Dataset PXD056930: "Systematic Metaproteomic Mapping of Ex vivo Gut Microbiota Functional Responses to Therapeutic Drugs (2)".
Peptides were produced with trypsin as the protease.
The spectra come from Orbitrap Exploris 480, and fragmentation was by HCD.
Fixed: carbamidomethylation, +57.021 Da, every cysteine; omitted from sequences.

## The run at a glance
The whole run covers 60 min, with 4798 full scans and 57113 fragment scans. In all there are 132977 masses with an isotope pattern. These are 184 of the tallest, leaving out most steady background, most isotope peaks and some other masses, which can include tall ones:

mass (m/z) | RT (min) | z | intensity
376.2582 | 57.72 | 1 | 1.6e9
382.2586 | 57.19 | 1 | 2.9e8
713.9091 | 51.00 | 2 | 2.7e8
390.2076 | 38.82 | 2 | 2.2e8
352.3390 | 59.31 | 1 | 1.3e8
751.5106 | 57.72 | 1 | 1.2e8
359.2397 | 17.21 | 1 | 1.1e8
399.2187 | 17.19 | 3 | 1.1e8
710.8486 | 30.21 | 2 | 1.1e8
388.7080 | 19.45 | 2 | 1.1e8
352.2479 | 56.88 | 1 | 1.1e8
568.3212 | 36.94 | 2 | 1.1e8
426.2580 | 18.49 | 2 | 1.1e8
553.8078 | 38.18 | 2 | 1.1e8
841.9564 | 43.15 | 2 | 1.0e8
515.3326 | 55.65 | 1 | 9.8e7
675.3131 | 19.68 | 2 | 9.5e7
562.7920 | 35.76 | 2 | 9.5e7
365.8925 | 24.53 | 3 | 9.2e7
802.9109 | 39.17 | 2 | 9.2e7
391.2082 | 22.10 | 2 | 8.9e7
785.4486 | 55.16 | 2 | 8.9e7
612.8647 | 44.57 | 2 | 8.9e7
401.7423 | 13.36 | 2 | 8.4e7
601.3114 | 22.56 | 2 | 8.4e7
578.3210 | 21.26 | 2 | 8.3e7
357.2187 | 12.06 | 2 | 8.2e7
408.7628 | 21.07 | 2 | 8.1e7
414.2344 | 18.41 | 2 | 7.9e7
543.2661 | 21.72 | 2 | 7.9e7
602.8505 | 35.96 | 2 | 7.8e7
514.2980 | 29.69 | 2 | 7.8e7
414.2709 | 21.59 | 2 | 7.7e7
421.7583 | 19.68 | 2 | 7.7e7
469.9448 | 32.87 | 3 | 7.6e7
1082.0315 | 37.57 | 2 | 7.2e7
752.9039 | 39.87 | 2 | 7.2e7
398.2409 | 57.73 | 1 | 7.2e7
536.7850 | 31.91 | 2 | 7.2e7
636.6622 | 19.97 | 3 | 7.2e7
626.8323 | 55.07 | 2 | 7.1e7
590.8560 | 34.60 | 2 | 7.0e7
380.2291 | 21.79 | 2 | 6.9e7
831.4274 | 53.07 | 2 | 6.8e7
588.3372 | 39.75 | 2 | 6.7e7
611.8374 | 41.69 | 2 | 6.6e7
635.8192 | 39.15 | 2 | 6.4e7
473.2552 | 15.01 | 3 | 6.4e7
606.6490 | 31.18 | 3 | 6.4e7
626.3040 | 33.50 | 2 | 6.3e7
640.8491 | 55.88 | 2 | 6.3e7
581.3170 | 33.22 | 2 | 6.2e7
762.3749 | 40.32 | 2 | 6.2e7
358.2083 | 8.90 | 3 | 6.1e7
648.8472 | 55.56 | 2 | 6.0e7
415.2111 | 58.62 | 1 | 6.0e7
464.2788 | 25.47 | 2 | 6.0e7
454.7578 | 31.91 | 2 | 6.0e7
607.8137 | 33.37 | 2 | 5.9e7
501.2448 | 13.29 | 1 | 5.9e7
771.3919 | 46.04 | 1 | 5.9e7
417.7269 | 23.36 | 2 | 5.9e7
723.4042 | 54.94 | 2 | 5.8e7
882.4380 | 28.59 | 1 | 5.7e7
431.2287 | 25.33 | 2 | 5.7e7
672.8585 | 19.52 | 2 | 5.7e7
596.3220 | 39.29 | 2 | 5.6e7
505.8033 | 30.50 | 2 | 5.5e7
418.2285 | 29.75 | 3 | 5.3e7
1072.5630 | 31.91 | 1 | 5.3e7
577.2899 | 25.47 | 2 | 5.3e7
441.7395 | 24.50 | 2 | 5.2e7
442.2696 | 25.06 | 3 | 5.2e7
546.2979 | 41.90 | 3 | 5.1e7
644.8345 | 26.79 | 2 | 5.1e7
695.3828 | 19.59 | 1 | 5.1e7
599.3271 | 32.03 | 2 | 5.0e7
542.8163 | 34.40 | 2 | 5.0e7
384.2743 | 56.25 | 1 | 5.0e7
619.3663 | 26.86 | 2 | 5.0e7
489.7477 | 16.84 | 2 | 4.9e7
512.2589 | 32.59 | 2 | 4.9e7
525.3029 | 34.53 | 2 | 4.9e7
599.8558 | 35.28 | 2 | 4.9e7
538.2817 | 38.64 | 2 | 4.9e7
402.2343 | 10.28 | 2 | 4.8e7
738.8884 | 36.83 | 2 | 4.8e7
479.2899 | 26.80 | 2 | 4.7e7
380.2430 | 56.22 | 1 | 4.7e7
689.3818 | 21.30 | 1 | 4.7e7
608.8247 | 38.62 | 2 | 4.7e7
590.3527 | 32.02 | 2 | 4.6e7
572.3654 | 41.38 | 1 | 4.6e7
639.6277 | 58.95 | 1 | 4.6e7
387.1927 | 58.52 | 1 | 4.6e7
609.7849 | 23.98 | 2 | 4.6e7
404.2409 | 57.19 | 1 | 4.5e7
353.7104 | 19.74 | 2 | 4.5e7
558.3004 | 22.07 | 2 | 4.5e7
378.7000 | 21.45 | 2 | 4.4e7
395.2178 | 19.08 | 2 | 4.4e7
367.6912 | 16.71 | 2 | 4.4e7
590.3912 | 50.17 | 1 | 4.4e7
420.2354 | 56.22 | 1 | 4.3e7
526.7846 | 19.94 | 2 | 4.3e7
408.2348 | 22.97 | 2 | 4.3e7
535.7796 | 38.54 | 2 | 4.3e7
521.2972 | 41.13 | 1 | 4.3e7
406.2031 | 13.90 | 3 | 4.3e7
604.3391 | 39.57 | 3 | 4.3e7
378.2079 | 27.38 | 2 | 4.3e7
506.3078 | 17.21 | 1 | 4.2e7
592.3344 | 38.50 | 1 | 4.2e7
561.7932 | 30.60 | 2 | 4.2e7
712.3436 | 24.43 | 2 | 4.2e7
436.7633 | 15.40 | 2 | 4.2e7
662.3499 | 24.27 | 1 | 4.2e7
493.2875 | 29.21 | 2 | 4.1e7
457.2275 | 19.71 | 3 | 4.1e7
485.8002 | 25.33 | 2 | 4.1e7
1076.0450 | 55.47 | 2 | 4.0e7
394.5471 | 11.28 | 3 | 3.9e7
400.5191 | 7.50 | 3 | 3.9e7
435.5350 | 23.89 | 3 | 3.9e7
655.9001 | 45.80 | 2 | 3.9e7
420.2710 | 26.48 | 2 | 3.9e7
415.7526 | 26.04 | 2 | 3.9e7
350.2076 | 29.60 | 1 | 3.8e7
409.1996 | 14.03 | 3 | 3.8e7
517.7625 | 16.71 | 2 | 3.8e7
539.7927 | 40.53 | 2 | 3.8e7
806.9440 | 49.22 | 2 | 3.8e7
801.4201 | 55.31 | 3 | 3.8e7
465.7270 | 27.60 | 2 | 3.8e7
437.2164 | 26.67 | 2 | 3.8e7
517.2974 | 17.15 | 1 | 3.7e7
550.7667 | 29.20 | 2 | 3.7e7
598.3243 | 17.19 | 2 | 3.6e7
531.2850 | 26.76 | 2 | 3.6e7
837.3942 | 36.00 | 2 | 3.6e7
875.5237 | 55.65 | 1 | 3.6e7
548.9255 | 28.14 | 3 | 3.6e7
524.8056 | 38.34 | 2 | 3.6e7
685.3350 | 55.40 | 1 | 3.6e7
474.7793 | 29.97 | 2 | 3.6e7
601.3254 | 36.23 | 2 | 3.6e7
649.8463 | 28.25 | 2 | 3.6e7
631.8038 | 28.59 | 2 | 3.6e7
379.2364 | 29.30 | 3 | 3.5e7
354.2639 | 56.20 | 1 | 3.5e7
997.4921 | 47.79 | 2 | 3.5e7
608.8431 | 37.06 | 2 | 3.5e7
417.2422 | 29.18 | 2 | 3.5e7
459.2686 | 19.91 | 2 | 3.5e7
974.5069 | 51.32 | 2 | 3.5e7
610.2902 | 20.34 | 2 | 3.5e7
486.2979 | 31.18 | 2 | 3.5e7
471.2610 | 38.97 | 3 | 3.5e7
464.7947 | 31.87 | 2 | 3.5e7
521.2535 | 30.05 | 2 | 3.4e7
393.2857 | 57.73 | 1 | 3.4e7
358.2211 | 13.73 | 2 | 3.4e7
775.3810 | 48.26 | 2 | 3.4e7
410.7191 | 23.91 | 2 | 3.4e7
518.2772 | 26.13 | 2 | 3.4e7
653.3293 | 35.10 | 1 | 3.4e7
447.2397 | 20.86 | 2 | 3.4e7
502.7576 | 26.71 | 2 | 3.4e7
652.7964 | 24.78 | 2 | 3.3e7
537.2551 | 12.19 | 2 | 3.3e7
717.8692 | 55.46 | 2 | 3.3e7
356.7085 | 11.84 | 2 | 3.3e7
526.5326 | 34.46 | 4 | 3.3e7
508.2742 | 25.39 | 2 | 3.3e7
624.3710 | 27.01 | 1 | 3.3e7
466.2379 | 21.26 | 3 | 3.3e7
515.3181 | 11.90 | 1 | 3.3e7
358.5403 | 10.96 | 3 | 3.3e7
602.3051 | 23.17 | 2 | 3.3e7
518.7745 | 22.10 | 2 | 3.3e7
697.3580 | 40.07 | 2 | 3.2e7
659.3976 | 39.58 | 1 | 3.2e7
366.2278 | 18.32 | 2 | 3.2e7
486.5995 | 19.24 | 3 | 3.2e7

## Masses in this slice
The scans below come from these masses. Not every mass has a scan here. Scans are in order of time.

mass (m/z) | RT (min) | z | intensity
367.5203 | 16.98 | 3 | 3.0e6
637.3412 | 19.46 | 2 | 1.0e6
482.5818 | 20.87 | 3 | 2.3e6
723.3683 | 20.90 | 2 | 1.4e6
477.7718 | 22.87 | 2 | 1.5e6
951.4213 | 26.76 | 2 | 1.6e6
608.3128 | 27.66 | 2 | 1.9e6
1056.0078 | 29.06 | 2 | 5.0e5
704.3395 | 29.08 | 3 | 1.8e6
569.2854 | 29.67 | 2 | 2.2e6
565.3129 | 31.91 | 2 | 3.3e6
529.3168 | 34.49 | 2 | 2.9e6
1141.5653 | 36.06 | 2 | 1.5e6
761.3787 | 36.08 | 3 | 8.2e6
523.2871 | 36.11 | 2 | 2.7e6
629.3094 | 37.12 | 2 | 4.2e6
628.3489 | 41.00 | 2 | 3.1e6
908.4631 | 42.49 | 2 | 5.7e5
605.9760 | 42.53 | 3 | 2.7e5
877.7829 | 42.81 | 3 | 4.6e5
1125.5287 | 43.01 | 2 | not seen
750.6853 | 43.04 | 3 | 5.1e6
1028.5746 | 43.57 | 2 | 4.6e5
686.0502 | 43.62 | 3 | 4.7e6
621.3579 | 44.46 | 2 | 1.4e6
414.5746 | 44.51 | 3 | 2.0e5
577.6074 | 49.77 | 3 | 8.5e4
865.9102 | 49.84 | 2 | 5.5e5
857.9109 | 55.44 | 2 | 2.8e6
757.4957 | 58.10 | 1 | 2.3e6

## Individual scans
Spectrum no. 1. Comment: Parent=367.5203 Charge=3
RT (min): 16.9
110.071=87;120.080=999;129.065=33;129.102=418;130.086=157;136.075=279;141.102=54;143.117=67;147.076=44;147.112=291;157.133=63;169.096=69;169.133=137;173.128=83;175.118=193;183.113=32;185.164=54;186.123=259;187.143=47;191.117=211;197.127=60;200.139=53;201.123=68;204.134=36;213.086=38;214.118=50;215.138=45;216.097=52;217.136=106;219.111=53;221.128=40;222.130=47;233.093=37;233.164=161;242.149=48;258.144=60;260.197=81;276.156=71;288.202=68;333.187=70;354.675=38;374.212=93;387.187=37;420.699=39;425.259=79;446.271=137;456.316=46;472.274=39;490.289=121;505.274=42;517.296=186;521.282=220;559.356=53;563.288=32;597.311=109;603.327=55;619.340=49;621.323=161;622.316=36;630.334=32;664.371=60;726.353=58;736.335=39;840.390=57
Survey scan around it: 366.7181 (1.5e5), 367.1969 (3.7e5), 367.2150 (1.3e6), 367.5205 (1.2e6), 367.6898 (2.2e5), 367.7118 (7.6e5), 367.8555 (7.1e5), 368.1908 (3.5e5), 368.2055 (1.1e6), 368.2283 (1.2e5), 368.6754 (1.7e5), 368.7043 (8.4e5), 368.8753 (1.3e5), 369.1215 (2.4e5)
Peaks accounted for:
175.118 → y1
288.202 → y2
425.259 → y3
597.311 → y5
726.353 → y6
840.390 → y7
420.699 → y7^2
354.675 → y6-H2O^2
233.164 → a2
110.071 → Imm-H
120.080 → Imm-F
Proposed peptides:
1. FINEGDHIR, probability 0.85

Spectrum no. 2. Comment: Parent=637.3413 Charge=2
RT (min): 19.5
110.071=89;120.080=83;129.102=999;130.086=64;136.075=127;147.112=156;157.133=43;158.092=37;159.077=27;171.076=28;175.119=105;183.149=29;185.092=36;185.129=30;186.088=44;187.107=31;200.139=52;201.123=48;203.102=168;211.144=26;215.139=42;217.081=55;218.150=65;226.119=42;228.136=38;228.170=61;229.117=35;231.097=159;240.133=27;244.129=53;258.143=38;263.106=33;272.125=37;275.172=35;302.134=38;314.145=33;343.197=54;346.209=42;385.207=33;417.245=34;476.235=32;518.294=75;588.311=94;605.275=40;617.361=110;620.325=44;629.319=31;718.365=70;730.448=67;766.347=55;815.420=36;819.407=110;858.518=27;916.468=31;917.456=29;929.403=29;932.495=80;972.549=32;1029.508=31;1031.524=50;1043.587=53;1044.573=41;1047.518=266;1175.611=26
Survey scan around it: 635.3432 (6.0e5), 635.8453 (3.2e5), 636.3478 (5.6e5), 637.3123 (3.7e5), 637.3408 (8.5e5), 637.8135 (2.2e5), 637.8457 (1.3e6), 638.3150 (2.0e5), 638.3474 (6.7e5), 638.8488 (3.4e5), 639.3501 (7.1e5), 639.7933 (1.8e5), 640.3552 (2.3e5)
Peaks accounted for:
147.112 → y1
275.172 → y2
346.209 → y3
417.245 → y4
518.294 → y5
617.361 → y6
730.448 → y7
972.549 → y9
1043.587 → y10
231.097 → b2
302.134 → b3
129.102 → y1-H2O
130.086 → y1-NH3
258.143 → y2-NH3
203.102 → a2
226.119 → TAA-H2O internal
244.129 → TAA internal
314.145 → ANQ internal
343.197 → VTAA internal
Proposed peptides:
1. TEANQIVTAAQK, probability 0.90

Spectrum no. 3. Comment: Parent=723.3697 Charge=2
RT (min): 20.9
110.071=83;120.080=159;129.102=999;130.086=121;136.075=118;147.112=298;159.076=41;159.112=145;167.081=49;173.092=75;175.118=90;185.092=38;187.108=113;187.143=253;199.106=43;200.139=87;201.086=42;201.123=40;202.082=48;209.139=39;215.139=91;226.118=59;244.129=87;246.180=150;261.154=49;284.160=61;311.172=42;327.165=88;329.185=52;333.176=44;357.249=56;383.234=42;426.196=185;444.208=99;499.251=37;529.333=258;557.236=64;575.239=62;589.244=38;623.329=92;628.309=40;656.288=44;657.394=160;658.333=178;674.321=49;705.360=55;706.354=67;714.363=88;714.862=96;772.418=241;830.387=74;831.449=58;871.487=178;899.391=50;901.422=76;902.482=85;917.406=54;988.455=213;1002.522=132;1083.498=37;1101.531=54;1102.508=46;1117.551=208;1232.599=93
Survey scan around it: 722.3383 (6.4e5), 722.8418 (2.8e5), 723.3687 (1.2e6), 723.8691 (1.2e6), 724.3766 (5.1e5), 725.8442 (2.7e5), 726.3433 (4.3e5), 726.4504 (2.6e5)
Peaks accounted for:
147.112 → y1
246.180 → y2
529.333 → y5
657.394 → y7
772.418 → y8
871.487 → y9
1002.522 → y10
1117.551 → y11
623.329 → y12^2
201.086 → b2
329.185 → b3
444.208 → b4
674.321 → b6
917.406 → b9
129.102 → y1-H2O
130.086 → y1-NH3
311.172 → b3-H2O
426.196 → b4-H2O
557.236 → b5-H2O
899.391 → b9-H2O
173.092 → a2
714.363 → parent-H2O^2
714.862 → parent-NH3^2
159.112 → SV-CO internal
167.081 → PS-H2O internal
185.092 → PS internal
187.108 → SV internal
200.139 → AK internal
226.118 → GAP internal
244.129 → KD internal
284.160 → PSV internal
Proposed peptides:
1. EAKDMVDGAPSVVK, probability 0.99

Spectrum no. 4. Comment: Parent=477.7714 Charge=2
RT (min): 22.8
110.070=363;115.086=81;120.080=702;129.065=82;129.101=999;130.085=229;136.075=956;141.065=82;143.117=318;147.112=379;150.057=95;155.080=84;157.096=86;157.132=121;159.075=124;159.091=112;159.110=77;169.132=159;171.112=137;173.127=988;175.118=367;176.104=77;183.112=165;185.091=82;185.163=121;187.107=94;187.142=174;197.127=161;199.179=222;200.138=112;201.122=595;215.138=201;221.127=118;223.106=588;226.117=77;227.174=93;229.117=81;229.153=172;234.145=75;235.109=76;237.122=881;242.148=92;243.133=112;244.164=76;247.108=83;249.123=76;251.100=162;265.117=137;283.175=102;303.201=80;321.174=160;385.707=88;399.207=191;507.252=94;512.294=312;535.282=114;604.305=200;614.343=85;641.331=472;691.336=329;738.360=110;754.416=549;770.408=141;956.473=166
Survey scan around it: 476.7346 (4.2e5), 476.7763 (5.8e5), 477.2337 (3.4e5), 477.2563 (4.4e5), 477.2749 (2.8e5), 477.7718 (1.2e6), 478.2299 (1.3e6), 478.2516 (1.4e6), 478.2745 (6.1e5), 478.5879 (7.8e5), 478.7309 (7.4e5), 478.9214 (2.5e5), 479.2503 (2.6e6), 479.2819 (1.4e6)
Peaks accounted for:
175.118 → y1
399.207 → y3
512.294 → y4
641.331 → y5
754.416 → y6
201.122 → b2
183.112 → b2-H2O
173.127 → a2
110.070 → Imm-H
Proposed peptides:
1. SLLEISHR, probability 0.99

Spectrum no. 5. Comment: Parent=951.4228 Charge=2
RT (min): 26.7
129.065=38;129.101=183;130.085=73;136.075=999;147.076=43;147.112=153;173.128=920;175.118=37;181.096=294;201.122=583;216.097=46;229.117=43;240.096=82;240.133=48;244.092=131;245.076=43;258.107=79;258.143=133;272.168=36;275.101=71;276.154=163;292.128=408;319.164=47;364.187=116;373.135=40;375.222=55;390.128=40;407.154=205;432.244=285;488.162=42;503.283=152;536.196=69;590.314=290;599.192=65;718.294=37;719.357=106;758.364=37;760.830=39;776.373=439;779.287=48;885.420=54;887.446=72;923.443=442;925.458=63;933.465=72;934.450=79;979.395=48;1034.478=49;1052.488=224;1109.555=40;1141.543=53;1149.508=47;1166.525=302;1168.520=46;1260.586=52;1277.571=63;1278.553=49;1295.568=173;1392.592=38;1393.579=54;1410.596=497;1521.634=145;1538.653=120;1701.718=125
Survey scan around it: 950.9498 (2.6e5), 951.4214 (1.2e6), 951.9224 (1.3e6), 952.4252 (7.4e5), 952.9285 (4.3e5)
Peaks accounted for:
147.112 → y1
276.154 → y2
375.222 → y3
432.244 → y4
503.283 → y5
590.314 → y6
719.357 → y7
776.373 → y8
923.443 → y9
1052.488 → y10
1166.525 → y11
1295.568 → y12
1410.596 → y13
1538.653 → y14
1701.718 → y15
201.122 → b2
364.187 → b3
979.395 → b8
129.101 → y1-H2O
130.085 → y1-NH3
258.143 → y2-H2O
758.364 → y8-H2O
1034.478 → y10-H2O
1149.508 → y11-NH3
1278.553 → y12-NH3
1392.592 → y13-H2O
1393.579 → y13-NH3
1521.634 → y14-NH3
760.830 → y14-H2O^2
173.128 → a2
129.065 → AG internal
216.097 → SAG internal
229.117 → VE internal
244.092 → QD internal
245.076 → DE internal
292.128 → YQ internal
373.135 → QDE internal
407.154 → YQD internal
488.162 → DENE internal
536.196 → YQDE internal
136.075 → Imm-Y
Proposed peptides:
1. TVYQDENEFGESAGVEK, probability 0.99

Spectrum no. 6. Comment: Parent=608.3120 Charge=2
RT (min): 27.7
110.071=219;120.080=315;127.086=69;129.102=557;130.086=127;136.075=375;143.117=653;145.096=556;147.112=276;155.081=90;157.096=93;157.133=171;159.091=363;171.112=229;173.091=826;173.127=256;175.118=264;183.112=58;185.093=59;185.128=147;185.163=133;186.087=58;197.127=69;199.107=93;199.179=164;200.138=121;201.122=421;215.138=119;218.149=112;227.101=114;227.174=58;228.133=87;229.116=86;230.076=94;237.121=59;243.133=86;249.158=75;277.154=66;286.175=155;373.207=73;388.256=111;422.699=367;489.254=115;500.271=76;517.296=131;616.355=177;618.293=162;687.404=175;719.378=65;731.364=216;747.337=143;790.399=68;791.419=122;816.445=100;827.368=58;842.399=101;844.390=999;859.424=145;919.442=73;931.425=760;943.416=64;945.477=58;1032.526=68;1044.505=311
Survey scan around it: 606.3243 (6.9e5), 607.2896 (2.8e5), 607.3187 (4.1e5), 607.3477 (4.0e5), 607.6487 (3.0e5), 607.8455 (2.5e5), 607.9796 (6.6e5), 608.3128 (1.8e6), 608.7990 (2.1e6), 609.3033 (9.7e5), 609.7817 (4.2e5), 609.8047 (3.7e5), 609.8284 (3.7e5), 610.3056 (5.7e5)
Peaks accounted for:
147.112 → y1
218.149 → y2
388.256 → y4
517.296 → y5
687.404 → y7
816.445 → y8
171.112 → b2
129.102 → y1-H2O
130.086 → y1-NH3
200.138 → y2-H2O
201.122 → y2-NH3
500.271 → y5-NH3
143.117 → a2
Proposed peptides:
1. GLNDEAVEGLAK, probability 0.99

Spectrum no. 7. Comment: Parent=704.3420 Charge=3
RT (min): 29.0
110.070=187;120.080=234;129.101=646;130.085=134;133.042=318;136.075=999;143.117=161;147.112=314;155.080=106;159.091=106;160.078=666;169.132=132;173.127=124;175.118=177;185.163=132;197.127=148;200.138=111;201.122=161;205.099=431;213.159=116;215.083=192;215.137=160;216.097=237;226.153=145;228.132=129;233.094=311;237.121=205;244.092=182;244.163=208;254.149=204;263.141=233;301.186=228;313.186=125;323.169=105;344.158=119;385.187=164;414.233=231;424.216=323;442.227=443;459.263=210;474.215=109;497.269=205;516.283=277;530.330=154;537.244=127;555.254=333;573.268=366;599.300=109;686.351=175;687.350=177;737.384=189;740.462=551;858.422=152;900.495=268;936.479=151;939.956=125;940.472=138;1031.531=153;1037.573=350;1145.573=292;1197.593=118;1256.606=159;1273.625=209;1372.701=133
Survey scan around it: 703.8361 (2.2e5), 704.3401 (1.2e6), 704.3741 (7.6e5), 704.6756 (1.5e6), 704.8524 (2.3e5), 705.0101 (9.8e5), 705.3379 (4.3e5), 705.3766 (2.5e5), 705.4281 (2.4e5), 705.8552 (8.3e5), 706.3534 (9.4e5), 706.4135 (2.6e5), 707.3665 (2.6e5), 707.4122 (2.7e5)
Peaks accounted for:
147.112 → y1
244.163 → y2
301.186 → y3
530.330 → y5
740.462 → y7
900.495 → y8
1031.531 → y9
1145.573 → y10
1273.625 → y11
1372.701 → y12
858.422 → y15^2
939.956 → y16^2
233.094 → b2
129.101 → y1-H2O
130.085 → y1-NH3
226.153 → y2-H2O
1256.606 → y11-NH3
215.083 → b2-H2O
205.099 → a2
133.042 → Imm-C(cam)
136.075 → Imm-Y
Proposed peptides:
1. MTYSQQVQNMCPITKGPK, probability 0.99

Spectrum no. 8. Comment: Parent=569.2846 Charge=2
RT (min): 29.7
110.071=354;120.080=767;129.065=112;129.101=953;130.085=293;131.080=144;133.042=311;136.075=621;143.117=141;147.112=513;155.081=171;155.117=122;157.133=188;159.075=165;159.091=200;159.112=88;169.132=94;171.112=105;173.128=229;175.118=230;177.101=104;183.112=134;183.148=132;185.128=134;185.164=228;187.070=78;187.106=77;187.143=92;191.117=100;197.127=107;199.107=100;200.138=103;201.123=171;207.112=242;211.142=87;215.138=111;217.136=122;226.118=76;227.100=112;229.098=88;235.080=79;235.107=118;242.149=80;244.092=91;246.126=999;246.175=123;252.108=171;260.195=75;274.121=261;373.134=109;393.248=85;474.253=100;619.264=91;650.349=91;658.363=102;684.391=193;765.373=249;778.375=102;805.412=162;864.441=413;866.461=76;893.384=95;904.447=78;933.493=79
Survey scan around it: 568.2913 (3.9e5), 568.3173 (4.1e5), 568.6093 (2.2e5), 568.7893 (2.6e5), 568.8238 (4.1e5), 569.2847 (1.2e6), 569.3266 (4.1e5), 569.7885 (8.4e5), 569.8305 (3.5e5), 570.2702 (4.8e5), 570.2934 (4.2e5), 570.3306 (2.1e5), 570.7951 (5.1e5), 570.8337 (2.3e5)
Peaks accounted for:
147.112 → y1
393.248 → y3
650.349 → y5
765.373 → y6
864.441 → y7
274.121 → b2
129.101 → y1-H2O
130.085 → y1-NH3
133.042 → a1
246.126 → a2
373.134 → DQE internal
120.080 → Imm-F
Proposed peptides:
1. CLVDQEFVK, probability 0.99

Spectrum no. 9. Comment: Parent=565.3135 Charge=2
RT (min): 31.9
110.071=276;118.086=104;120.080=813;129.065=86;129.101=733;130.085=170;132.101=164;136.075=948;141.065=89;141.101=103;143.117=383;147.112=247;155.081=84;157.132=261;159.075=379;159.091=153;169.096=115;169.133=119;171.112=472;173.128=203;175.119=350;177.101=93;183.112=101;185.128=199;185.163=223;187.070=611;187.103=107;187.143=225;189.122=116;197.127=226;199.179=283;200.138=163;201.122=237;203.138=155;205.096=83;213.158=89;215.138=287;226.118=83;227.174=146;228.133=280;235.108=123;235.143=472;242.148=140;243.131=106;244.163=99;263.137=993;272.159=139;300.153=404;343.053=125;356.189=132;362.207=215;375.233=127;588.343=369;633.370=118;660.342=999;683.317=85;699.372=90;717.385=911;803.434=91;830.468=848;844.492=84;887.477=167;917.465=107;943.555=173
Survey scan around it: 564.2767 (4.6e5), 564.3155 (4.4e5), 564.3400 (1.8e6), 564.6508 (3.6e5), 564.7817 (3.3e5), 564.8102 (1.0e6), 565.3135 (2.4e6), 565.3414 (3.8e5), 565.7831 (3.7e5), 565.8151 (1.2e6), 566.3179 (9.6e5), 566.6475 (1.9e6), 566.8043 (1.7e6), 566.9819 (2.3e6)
Peaks accounted for:
175.119 → y1
375.233 → y3
588.343 → y5
717.385 → y6
830.468 → y7
943.555 → y8
187.070 → b2
300.153 → b3
699.372 → y6-H2O
159.075 → a2
272.159 → a3
Proposed peptides:
1. DALLENVTVR, probability 0.95

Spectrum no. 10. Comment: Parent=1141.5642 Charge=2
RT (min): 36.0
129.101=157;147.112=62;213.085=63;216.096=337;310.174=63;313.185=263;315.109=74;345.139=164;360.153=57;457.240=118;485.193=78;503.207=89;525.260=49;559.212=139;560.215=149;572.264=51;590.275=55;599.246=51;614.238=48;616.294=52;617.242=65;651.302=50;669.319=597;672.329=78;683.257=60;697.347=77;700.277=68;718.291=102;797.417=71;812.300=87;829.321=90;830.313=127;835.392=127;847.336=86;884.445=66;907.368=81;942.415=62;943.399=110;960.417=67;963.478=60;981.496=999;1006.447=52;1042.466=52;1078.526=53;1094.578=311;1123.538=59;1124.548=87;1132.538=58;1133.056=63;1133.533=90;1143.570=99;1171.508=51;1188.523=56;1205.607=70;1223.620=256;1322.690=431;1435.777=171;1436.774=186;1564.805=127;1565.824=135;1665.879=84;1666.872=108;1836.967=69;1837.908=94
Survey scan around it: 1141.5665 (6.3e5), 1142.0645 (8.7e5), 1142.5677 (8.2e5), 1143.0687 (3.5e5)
Peaks accounted for:
147.112 → y1
310.174 → y2
457.240 → y3
572.264 → y4
669.319 → y5
797.417 → y6
884.445 → y7
981.496 → y8
1094.578 → y9
1223.620 → y10
1322.690 → y11
1435.777 → y12
1564.805 → y13
1665.879 → y14
216.096 → b2
345.139 → b3
503.207 → b5
617.242 → b6
718.291 → b7
847.336 → b8
960.417 → b9
1188.523 → b11
129.101 → y1-H2O
651.302 → y5-H2O
963.478 → y8-H2O
1205.607 → y10-H2O
485.193 → b5-H2O
599.246 → b6-H2O
700.277 → b7-H2O
829.321 → b8-H2O
830.313 → b8-NH3
942.415 → b9-H2O
943.399 → b9-NH3
1042.466 → b10-NH3
1171.508 → b11-NH3
1132.538 → parent-H2O^2
1133.056 → parent-NH3^2
213.085 → PD internal
313.185 → PSK internal
360.153 → PDF internal
525.260 → PSKPD internal
672.329 → PSKPDF internal
1436.774 → y12 isotope
1666.872 → y14 isotope
Proposed peptides:
1. SQETGNTEIVELPSKPDFYK, probability 0.99

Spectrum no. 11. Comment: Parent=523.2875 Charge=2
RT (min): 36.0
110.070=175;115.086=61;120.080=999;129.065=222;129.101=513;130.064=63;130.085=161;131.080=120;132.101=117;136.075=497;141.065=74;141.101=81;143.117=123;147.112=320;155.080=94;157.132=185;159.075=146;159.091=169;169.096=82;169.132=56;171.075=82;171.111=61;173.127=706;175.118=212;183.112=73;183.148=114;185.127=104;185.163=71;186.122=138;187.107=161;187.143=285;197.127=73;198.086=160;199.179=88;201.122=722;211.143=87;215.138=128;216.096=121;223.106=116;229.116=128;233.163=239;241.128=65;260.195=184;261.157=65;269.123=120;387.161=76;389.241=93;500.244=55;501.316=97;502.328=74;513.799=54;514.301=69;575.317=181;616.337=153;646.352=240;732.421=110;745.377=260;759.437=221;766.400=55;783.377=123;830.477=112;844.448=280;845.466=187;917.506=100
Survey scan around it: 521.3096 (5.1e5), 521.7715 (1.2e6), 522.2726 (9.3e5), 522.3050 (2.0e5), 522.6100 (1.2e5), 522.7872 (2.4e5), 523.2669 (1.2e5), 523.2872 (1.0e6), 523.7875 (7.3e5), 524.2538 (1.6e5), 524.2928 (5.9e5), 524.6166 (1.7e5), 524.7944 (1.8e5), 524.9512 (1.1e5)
Peaks accounted for:
147.112 → y1
260.195 → y2
389.241 → y3
575.317 → y4
646.352 → y5
759.437 → y6
830.477 → y7
917.506 → y8
129.065 → b2
216.096 → b3
129.101 → y1-H2O
130.085 → y1-NH3
198.086 → b3-H2O
269.123 → b4-H2O
387.161 → AWE internal
500.244 → LAWE internal
159.091 → Imm-W
Proposed peptides:
1. GASALAWELK, probability 0.99

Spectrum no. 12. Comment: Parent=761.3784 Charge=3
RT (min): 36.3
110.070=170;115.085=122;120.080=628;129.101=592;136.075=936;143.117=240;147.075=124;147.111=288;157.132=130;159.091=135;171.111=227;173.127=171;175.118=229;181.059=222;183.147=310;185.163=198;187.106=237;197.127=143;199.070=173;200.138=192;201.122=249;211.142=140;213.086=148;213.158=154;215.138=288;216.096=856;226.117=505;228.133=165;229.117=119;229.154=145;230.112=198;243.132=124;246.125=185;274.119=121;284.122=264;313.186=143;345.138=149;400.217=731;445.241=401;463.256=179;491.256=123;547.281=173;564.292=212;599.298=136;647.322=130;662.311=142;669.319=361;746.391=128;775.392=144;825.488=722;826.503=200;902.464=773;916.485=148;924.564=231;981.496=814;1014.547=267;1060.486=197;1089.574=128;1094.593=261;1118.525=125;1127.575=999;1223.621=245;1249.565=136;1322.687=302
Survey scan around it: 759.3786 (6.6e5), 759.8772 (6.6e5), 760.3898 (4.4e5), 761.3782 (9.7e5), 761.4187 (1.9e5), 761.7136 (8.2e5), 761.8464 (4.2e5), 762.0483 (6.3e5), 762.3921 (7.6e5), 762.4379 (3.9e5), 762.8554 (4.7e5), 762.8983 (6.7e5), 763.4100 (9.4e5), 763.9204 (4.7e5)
The same neutral mass as scan 10, at another charge and at about the same time. Recurring here: scan 10's b2, b3, y1, y5, y8, y10 and y11.
Peaks accounted for:
147.111 → y1
669.319 → y5
981.496 → y8
491.256 → y8^2
1223.621 → y10
1322.687 → y11
216.096 → b2
345.138 → b3
129.101 → y1-H2O
147.075 → y2-NH3^2
199.070 → b2-NH3
313.186 → PSK internal
120.080 → Imm-F
136.075 → Imm-Y
Proposed peptides:
1. SQETGNTEIVELPSKPDFYK, probability 0.90

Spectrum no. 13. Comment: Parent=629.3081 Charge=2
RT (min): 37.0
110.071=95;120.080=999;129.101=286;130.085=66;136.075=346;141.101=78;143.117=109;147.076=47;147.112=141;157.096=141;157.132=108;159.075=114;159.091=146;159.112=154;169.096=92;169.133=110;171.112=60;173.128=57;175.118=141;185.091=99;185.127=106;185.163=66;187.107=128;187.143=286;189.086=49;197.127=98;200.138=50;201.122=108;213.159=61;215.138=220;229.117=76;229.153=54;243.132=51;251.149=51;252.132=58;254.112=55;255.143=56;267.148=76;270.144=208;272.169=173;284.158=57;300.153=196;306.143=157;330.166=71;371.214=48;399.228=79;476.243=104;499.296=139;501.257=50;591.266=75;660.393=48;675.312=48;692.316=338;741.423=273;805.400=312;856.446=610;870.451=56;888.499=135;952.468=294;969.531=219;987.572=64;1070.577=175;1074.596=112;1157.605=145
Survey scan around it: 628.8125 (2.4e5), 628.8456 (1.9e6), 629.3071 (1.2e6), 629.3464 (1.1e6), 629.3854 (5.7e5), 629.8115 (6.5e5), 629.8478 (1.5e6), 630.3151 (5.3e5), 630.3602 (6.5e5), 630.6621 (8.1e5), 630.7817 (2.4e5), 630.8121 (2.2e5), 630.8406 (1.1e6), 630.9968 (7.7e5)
Peaks accounted for:
175.118 → y1
476.243 → y4
591.266 → y5
692.316 → y6
805.400 → y7
952.468 → y8
159.075 → b2
306.143 → b3
330.166 → LTD internal
120.080 → Imm-F
Proposed peptides:
1. TGFFLTDETAR, probability 0.99

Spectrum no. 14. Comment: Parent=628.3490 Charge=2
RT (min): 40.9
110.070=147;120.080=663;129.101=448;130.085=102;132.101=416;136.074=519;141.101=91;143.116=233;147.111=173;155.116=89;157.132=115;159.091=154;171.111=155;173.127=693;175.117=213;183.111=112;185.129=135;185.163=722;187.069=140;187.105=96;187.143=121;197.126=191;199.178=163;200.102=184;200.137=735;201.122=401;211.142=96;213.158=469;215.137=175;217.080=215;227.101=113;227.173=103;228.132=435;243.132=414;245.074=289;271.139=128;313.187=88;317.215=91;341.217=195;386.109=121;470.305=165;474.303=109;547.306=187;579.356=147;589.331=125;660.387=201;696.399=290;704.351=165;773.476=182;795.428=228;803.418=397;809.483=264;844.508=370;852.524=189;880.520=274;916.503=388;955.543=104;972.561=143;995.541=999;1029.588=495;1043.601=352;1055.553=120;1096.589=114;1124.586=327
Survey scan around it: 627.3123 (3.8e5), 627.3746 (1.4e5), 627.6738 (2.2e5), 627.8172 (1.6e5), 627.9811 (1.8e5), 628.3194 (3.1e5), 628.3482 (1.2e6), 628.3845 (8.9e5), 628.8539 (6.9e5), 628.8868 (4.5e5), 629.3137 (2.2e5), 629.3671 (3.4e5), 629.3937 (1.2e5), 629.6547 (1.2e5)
Peaks accounted for:
132.101 → y1
1055.553 → y9
201.122 → b2
470.305 → b4
696.399 → b6
809.483 → b7
880.520 → b8
995.541 → b9
1124.586 → b10
243.132 → y2-H2O
183.111 → b2-H2O
173.127 → a2
852.524 → a8
1096.589 → a10
Proposed peptides:
1. SLIRPELADEL, probability 0.99

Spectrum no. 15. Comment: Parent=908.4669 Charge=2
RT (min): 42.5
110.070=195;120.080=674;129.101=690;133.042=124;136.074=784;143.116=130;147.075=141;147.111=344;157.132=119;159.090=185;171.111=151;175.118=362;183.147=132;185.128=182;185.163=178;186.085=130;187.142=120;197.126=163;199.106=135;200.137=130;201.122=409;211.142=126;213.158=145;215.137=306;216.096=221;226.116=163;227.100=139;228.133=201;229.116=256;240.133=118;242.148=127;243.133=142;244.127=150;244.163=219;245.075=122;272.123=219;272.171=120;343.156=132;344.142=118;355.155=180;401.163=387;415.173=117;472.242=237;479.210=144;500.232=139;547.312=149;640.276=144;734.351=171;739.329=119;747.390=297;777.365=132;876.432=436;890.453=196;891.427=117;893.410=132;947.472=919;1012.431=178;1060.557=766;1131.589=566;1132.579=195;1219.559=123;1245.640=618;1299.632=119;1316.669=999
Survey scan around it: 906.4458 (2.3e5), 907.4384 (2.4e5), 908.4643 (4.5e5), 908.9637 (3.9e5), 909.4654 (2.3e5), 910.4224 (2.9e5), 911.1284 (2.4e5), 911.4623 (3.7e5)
Peaks accounted for:
175.118 → y1
547.312 → y5
747.390 → y7
876.432 → y8
947.472 → y9
1060.557 → y10
1131.589 → y11
1245.640 → y12
1316.669 → y13
229.116 → b2
344.142 → b3
401.163 → b4
500.232 → b5
1299.632 → y13-NH3
201.122 → a2
143.116 → VA-CO internal
157.132 → AL-CO internal
171.111 → VA internal
185.128 → AL internal
186.085 → AN internal
228.133 → GVA internal
245.075 → ED internal
272.123 → DGV internal
343.156 → DGVA internal
Proposed peptides:
1. VEDGVANALAEAETTGIR, probability 0.90

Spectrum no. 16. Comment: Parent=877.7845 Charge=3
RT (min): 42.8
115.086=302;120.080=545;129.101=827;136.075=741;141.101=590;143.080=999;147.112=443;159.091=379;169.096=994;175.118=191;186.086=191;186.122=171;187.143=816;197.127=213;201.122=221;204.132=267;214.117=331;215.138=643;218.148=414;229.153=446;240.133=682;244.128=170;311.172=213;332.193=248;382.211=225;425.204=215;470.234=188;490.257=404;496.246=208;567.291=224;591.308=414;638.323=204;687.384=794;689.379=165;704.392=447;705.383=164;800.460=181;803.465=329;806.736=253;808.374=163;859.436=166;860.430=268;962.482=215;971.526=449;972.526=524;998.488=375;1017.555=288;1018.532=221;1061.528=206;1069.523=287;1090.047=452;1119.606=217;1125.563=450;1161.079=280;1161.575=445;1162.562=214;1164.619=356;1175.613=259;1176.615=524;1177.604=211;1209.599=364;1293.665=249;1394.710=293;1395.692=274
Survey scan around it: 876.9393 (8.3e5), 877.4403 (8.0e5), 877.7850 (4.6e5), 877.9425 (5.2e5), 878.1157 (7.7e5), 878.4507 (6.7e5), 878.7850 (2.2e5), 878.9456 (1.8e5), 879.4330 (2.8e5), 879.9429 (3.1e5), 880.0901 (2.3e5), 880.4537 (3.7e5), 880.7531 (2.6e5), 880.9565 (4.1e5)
Peaks accounted for:
147.112 → y1
204.132 → y2
332.193 → y4
490.257 → y6
591.308 → y7
704.392 → y8
803.465 → y9
1017.555 → y11
1164.619 → y12
1293.665 → y13
1394.710 → y14
1061.528 → y22^2
1090.047 → y23^2
1125.563 → y24^2
1161.079 → y25^2
1209.599 → y26^2
806.736 → y26^3
143.080 → b2
214.117 → b3
311.172 → b4
382.211 → b5
567.291 → b8
638.323 → b9
129.101 → y1-H2O
962.482 → b13-H2O
115.086 → a2
186.122 → a3
186.086 → AGG internal
240.133 → AAP internal
120.080 → Imm-F
1161.575 → y25^2 isotope
Proposed peptides:
1. AAAPAAGGAAAAEEKTEFDVVLTSAGAGK, probability 0.99

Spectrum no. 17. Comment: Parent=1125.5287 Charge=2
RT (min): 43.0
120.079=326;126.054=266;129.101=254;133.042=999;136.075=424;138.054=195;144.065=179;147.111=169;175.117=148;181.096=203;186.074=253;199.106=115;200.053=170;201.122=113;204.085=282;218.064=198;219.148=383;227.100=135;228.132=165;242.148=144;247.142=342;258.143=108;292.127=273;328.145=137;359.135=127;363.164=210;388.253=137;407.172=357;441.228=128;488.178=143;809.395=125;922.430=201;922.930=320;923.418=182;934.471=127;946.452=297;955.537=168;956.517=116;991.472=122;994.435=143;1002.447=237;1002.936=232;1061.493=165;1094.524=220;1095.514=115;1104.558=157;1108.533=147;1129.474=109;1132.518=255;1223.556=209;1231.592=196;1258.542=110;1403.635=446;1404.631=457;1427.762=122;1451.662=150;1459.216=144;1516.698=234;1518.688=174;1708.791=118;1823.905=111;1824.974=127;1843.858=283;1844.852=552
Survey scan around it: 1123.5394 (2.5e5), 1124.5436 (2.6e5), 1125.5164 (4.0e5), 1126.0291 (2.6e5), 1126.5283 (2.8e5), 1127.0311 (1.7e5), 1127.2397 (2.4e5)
Peaks accounted for:
147.111 → y1
388.253 → y3
809.395 → y6
946.452 → y7
1061.493 → y8
1132.518 → y9
1231.592 → y10
1403.635 → y12
1843.858 → y16
922.430 → y16^2
1002.447 → y17^2
247.142 → b2
407.172 → b3
129.101 → y1-H2O
258.143 → y2-NH3
219.148 → a2
328.145 → PTE internal
359.135 → CPT internal
441.228 → PTEL internal
488.178 → CPTE internal
120.079 → Imm-F
133.042 → Imm-C(cam)
136.075 → Imm-Y
922.930 → y16^2 isotope
1404.631 → y12 isotope
1844.852 → y16 isotope
Proposed peptides:
1. FVCPTELGDVADHYEELQK, probability 0.99

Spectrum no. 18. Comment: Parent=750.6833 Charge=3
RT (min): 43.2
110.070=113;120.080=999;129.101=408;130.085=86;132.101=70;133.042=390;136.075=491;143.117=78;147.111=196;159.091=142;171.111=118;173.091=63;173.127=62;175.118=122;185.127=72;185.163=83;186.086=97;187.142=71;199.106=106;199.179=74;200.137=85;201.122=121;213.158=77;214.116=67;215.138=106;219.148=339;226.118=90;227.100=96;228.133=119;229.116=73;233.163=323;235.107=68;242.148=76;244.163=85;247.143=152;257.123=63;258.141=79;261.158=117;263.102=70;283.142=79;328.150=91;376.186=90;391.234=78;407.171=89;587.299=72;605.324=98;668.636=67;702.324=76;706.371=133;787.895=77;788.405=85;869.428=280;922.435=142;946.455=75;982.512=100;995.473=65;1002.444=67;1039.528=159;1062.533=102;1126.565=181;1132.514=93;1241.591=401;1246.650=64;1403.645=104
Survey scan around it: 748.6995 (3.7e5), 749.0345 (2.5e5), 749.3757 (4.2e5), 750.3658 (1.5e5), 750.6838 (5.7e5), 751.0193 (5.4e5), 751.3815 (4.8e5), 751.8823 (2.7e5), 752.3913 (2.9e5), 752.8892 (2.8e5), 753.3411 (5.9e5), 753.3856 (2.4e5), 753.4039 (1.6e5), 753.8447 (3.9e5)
Same neutral mass as scan 17, at another charge and at about the same time. Shared peaks include that scan's b2, b3, y1, y7, y9, y12, y16^2 and y17^2.
Peaks accounted for:
147.111 → y1
946.455 → y7
1132.514 → y9
1403.645 → y12
702.324 → y12^2
922.435 → y16^2
1002.444 → y17^2
668.636 → y17^3
247.143 → b2
407.171 → b3
129.101 → y1-H2O
130.085 → y1-NH3
258.141 → y2-NH3
219.148 → a2
328.150 → PTE internal
110.070 → Imm-H
120.080 → Imm-F
133.042 → Imm-C(cam)
136.075 → Imm-Y
Proposed peptides:
1. FVCPTELGDVADHYEELQK, probability 0.90

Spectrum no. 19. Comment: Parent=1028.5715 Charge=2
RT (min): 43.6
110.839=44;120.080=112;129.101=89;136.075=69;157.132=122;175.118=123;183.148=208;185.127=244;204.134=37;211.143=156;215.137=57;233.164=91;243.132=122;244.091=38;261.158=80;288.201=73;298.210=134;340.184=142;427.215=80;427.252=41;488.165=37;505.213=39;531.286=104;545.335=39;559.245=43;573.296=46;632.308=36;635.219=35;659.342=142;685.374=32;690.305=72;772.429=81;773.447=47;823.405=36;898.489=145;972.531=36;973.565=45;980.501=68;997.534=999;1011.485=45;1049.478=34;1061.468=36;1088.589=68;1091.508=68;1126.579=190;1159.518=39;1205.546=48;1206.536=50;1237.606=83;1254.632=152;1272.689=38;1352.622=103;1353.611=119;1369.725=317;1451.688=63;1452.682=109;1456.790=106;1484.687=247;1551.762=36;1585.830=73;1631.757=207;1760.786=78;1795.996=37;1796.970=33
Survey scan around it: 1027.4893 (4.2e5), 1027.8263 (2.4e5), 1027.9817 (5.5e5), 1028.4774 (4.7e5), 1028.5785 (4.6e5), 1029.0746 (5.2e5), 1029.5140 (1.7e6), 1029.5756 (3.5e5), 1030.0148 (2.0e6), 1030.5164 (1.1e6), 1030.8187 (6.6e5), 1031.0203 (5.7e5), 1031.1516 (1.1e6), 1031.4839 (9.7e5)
Peaks accounted for:
204.134 → y2
545.335 → y5
773.447 → y7
973.565 → y9
1088.589 → y10
1272.689 → y12
685.374 → y13^2
1456.790 → y14
1585.830 → y15
1795.996 → y17
898.489 → y17^2
261.158 → b2
129.101 → y1-H2O
233.164 → a2
120.080 → Imm-F
Proposed peptides:
1. IFPIESPAIDSIEVNKVGK, probability 0.90
Likely interfering peptide: ALLEFDDQEPQLQNEIR, 2+, precursor 1029.51. Ions: y1 175.118, b2 185.127, y2 288.201, b3 298.210, b4 427.252, y4 531.286, y5 659.342, y6 772.429, y8 997.534, b9 1061.468, y9 1126.579, y10 1254.632, y12 1484.687, y13 1631.757

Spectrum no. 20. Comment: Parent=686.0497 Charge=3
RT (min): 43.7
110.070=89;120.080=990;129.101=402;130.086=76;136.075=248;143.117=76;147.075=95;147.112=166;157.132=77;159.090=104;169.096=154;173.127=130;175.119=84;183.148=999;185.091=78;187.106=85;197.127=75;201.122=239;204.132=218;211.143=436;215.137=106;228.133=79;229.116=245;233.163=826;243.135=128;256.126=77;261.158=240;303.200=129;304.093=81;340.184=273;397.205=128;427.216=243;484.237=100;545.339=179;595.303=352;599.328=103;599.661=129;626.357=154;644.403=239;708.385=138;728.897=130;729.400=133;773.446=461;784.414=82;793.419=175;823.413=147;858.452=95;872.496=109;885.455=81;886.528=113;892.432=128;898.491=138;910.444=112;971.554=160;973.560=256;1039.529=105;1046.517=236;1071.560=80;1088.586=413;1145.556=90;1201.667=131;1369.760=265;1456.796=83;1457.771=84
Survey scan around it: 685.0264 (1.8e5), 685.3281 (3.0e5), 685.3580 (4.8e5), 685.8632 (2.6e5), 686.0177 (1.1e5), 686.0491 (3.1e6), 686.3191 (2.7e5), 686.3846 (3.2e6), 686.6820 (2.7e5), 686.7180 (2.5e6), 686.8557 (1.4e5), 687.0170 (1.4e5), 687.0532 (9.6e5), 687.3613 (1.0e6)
The same neutral mass as scan 19, at another charge and at about the same time. Recurring here: that scan's b2, y2, y5, y7, y9, y10, y14 and y17^2.
Peaks accounted for:
147.112 → y1
204.132 → y2
303.200 → y3
545.339 → y5
644.403 → y6
773.446 → y7
886.528 → y8
973.560 → y9
1088.586 → y10
1201.667 → y11
1369.760 → y13
1456.796 → y14
728.897 → y14^2
793.419 → y15^2
898.491 → y17^2
599.328 → y17^3
261.158 → b2
784.414 → b7
129.101 → y1-H2O
130.086 → y1-NH3
187.106 → y2-NH3
1071.560 → y10-NH3
233.163 → a2
169.096 → PA internal
173.127 → SI-CO internal
183.148 → PI-CO internal
185.091 → SP internal
201.122 → SI internal
211.143 → PI internal
229.116 → ID internal
256.126 → SPA internal
340.184 → PIE internal
397.205 → PAID internal
427.216 → PIES internal
484.237 → PAIDS internal
595.303 → PIESPA internal
120.080 → Imm-F
599.661 → y17^3 isotope
729.400 → y14^2 isotope
Proposed peptides:
1. IFPIESPAIDSIEVNKVGK, probability 0.99

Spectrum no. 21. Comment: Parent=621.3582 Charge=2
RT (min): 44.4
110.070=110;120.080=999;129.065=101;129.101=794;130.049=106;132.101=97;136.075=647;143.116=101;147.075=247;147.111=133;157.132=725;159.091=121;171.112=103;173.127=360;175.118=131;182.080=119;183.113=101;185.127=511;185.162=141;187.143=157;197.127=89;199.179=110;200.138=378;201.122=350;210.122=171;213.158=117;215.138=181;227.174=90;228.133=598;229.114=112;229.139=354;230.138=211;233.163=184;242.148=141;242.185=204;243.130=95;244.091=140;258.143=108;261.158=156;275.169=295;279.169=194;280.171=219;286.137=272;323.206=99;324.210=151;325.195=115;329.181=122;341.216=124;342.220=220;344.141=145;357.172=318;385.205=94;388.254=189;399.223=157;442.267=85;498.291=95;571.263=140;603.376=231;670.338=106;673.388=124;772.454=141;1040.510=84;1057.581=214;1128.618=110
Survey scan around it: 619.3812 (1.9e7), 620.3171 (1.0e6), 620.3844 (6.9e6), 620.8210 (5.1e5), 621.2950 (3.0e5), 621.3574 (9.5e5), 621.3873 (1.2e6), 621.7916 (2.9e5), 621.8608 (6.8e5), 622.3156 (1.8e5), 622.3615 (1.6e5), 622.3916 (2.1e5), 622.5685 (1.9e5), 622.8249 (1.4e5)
Peaks accounted for:
147.075 → y1
275.169 → y2
388.254 → y3
673.388 → y6
772.454 → y7
1057.581 → y10
1128.618 → y11
185.127 → b2
242.148 → b3
357.172 → b4
129.065 → y1-H2O
130.049 → y1-NH3
258.143 → y2-NH3
157.132 → a2
329.181 → a4
244.091 → AGD internal
286.137 → GDI internal
385.205 → GDIV internal
399.223 → IVDA internal
Proposed peptides:
1. LAGDIVDAVLKQ, probability 0.99

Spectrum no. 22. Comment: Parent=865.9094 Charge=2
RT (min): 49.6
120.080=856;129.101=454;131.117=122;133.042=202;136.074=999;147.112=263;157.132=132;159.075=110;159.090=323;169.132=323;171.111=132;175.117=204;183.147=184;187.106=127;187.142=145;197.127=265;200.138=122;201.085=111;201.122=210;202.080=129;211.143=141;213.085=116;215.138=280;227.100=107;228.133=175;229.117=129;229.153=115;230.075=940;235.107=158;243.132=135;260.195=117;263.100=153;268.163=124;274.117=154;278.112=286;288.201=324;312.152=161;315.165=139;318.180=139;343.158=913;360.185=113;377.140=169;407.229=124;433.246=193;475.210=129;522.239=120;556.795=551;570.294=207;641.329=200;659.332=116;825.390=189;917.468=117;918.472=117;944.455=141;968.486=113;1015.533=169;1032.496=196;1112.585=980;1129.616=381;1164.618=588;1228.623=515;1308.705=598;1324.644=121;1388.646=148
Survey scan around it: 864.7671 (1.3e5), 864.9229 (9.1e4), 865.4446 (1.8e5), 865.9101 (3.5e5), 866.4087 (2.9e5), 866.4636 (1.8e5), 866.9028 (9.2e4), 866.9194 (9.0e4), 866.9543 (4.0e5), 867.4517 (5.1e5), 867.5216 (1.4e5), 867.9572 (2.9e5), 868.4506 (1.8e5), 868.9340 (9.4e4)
Peaks accounted for:
147.112 → y1
260.195 → y2
407.229 → y3
570.294 → y4
641.329 → y5
917.468 → y7
1032.496 → y8
1228.623 → y10
1388.646 → y11
230.075 → b2
343.158 → b3
129.101 → y1-H2O
1164.618 → y10-CH4SO
1324.644 → y11-CH4SO
202.080 → a2
315.165 → a3
312.152 → PVD internal
659.332 → PVDYLA internal
133.042 → Imm-C(cam)
136.074 → Imm-Y
918.472 → y7 isotope
Proposed peptides:
1. NDLCPVDYLAYM(ox)LK, probability 0.99

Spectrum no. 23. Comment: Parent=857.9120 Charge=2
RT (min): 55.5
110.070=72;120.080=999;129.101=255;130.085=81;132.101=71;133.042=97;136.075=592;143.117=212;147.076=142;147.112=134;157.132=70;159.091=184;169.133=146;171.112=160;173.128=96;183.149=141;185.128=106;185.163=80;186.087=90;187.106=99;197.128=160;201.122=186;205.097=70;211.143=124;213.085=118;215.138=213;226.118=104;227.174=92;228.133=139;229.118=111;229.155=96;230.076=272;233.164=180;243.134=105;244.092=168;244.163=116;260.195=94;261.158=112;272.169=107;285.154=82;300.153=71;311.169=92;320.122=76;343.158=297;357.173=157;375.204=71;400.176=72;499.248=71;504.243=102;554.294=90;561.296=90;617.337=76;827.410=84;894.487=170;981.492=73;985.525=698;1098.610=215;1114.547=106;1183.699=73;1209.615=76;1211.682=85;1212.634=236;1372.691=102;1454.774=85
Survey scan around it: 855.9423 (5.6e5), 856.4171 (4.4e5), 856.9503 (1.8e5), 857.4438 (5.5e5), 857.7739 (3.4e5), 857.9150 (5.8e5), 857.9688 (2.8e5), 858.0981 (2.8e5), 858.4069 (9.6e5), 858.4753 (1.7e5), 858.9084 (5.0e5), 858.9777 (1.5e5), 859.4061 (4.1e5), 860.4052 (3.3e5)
Against scan 22, this peptide measures about 15.99 Da lighter. Recurring here: that scan's b2, b3, y1 and y2. Shifted by that mass: scan 22's y4 to 554.294, y10 to 1212.634.
Peaks accounted for:
147.112 → y1
260.195 → y2
554.294 → y4
1212.634 → y10
1372.691 → y11
230.076 → b2
343.158 → b3
129.101 → y1-H2O
130.085 → y1-NH3
133.042 → Imm-C(cam)
136.075 → Imm-Y
Proposed peptides:
1. NDLCPVDYLAYMLK, probability 0.80

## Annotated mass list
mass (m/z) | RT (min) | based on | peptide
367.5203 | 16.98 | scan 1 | FINEGDHIR
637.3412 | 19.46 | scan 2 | TEANQIVTAAQK
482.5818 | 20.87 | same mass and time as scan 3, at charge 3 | EAKDMVDGAPSVVK
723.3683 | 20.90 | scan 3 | EAKDMVDGAPSVVK
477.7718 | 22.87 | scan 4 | SLLEISHR
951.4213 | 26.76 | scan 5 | TVYQDENEFGESAGVEK
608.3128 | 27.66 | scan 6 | GLNDEAVEGLAK
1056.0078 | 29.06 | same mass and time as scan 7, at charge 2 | MTYSQQVQNMCPITKGPK
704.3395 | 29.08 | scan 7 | MTYSQQVQNMCPITKGPK
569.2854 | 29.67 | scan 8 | CLVDQEFVK
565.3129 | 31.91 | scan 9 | DALLENVTVR
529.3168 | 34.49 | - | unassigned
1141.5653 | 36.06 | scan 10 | SQETGNTEIVELPSKPDFYK
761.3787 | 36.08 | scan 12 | SQETGNTEIVELPSKPDFYK
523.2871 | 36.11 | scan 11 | GASALAWELK
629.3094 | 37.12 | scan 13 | TGFFLTDETAR
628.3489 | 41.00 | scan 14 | SLIRPELADEL
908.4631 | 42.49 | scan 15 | VEDGVANALAEAETTGIR
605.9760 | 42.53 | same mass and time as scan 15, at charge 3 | VEDGVANALAEAETTGIR
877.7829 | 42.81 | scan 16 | AAAPAAGGAAAAEEKTEFDVVLTSAGAGK
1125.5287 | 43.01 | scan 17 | FVCPTELGDVADHYEELQK
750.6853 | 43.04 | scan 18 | FVCPTELGDVADHYEELQK
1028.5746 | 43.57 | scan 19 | IFPIESPAIDSIEVNKVGK
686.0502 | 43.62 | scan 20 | IFPIESPAIDSIEVNKVGK
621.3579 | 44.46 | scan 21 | LAGDIVDAVLKQ
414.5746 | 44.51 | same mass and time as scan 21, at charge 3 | LAGDIVDAVLKQ
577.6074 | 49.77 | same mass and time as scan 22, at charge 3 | NDLCPVDYLAYM(ox)LK
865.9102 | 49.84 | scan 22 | NDLCPVDYLAYM(ox)LK
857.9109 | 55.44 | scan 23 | NDLCPVDYLAYMLK (uncertain)
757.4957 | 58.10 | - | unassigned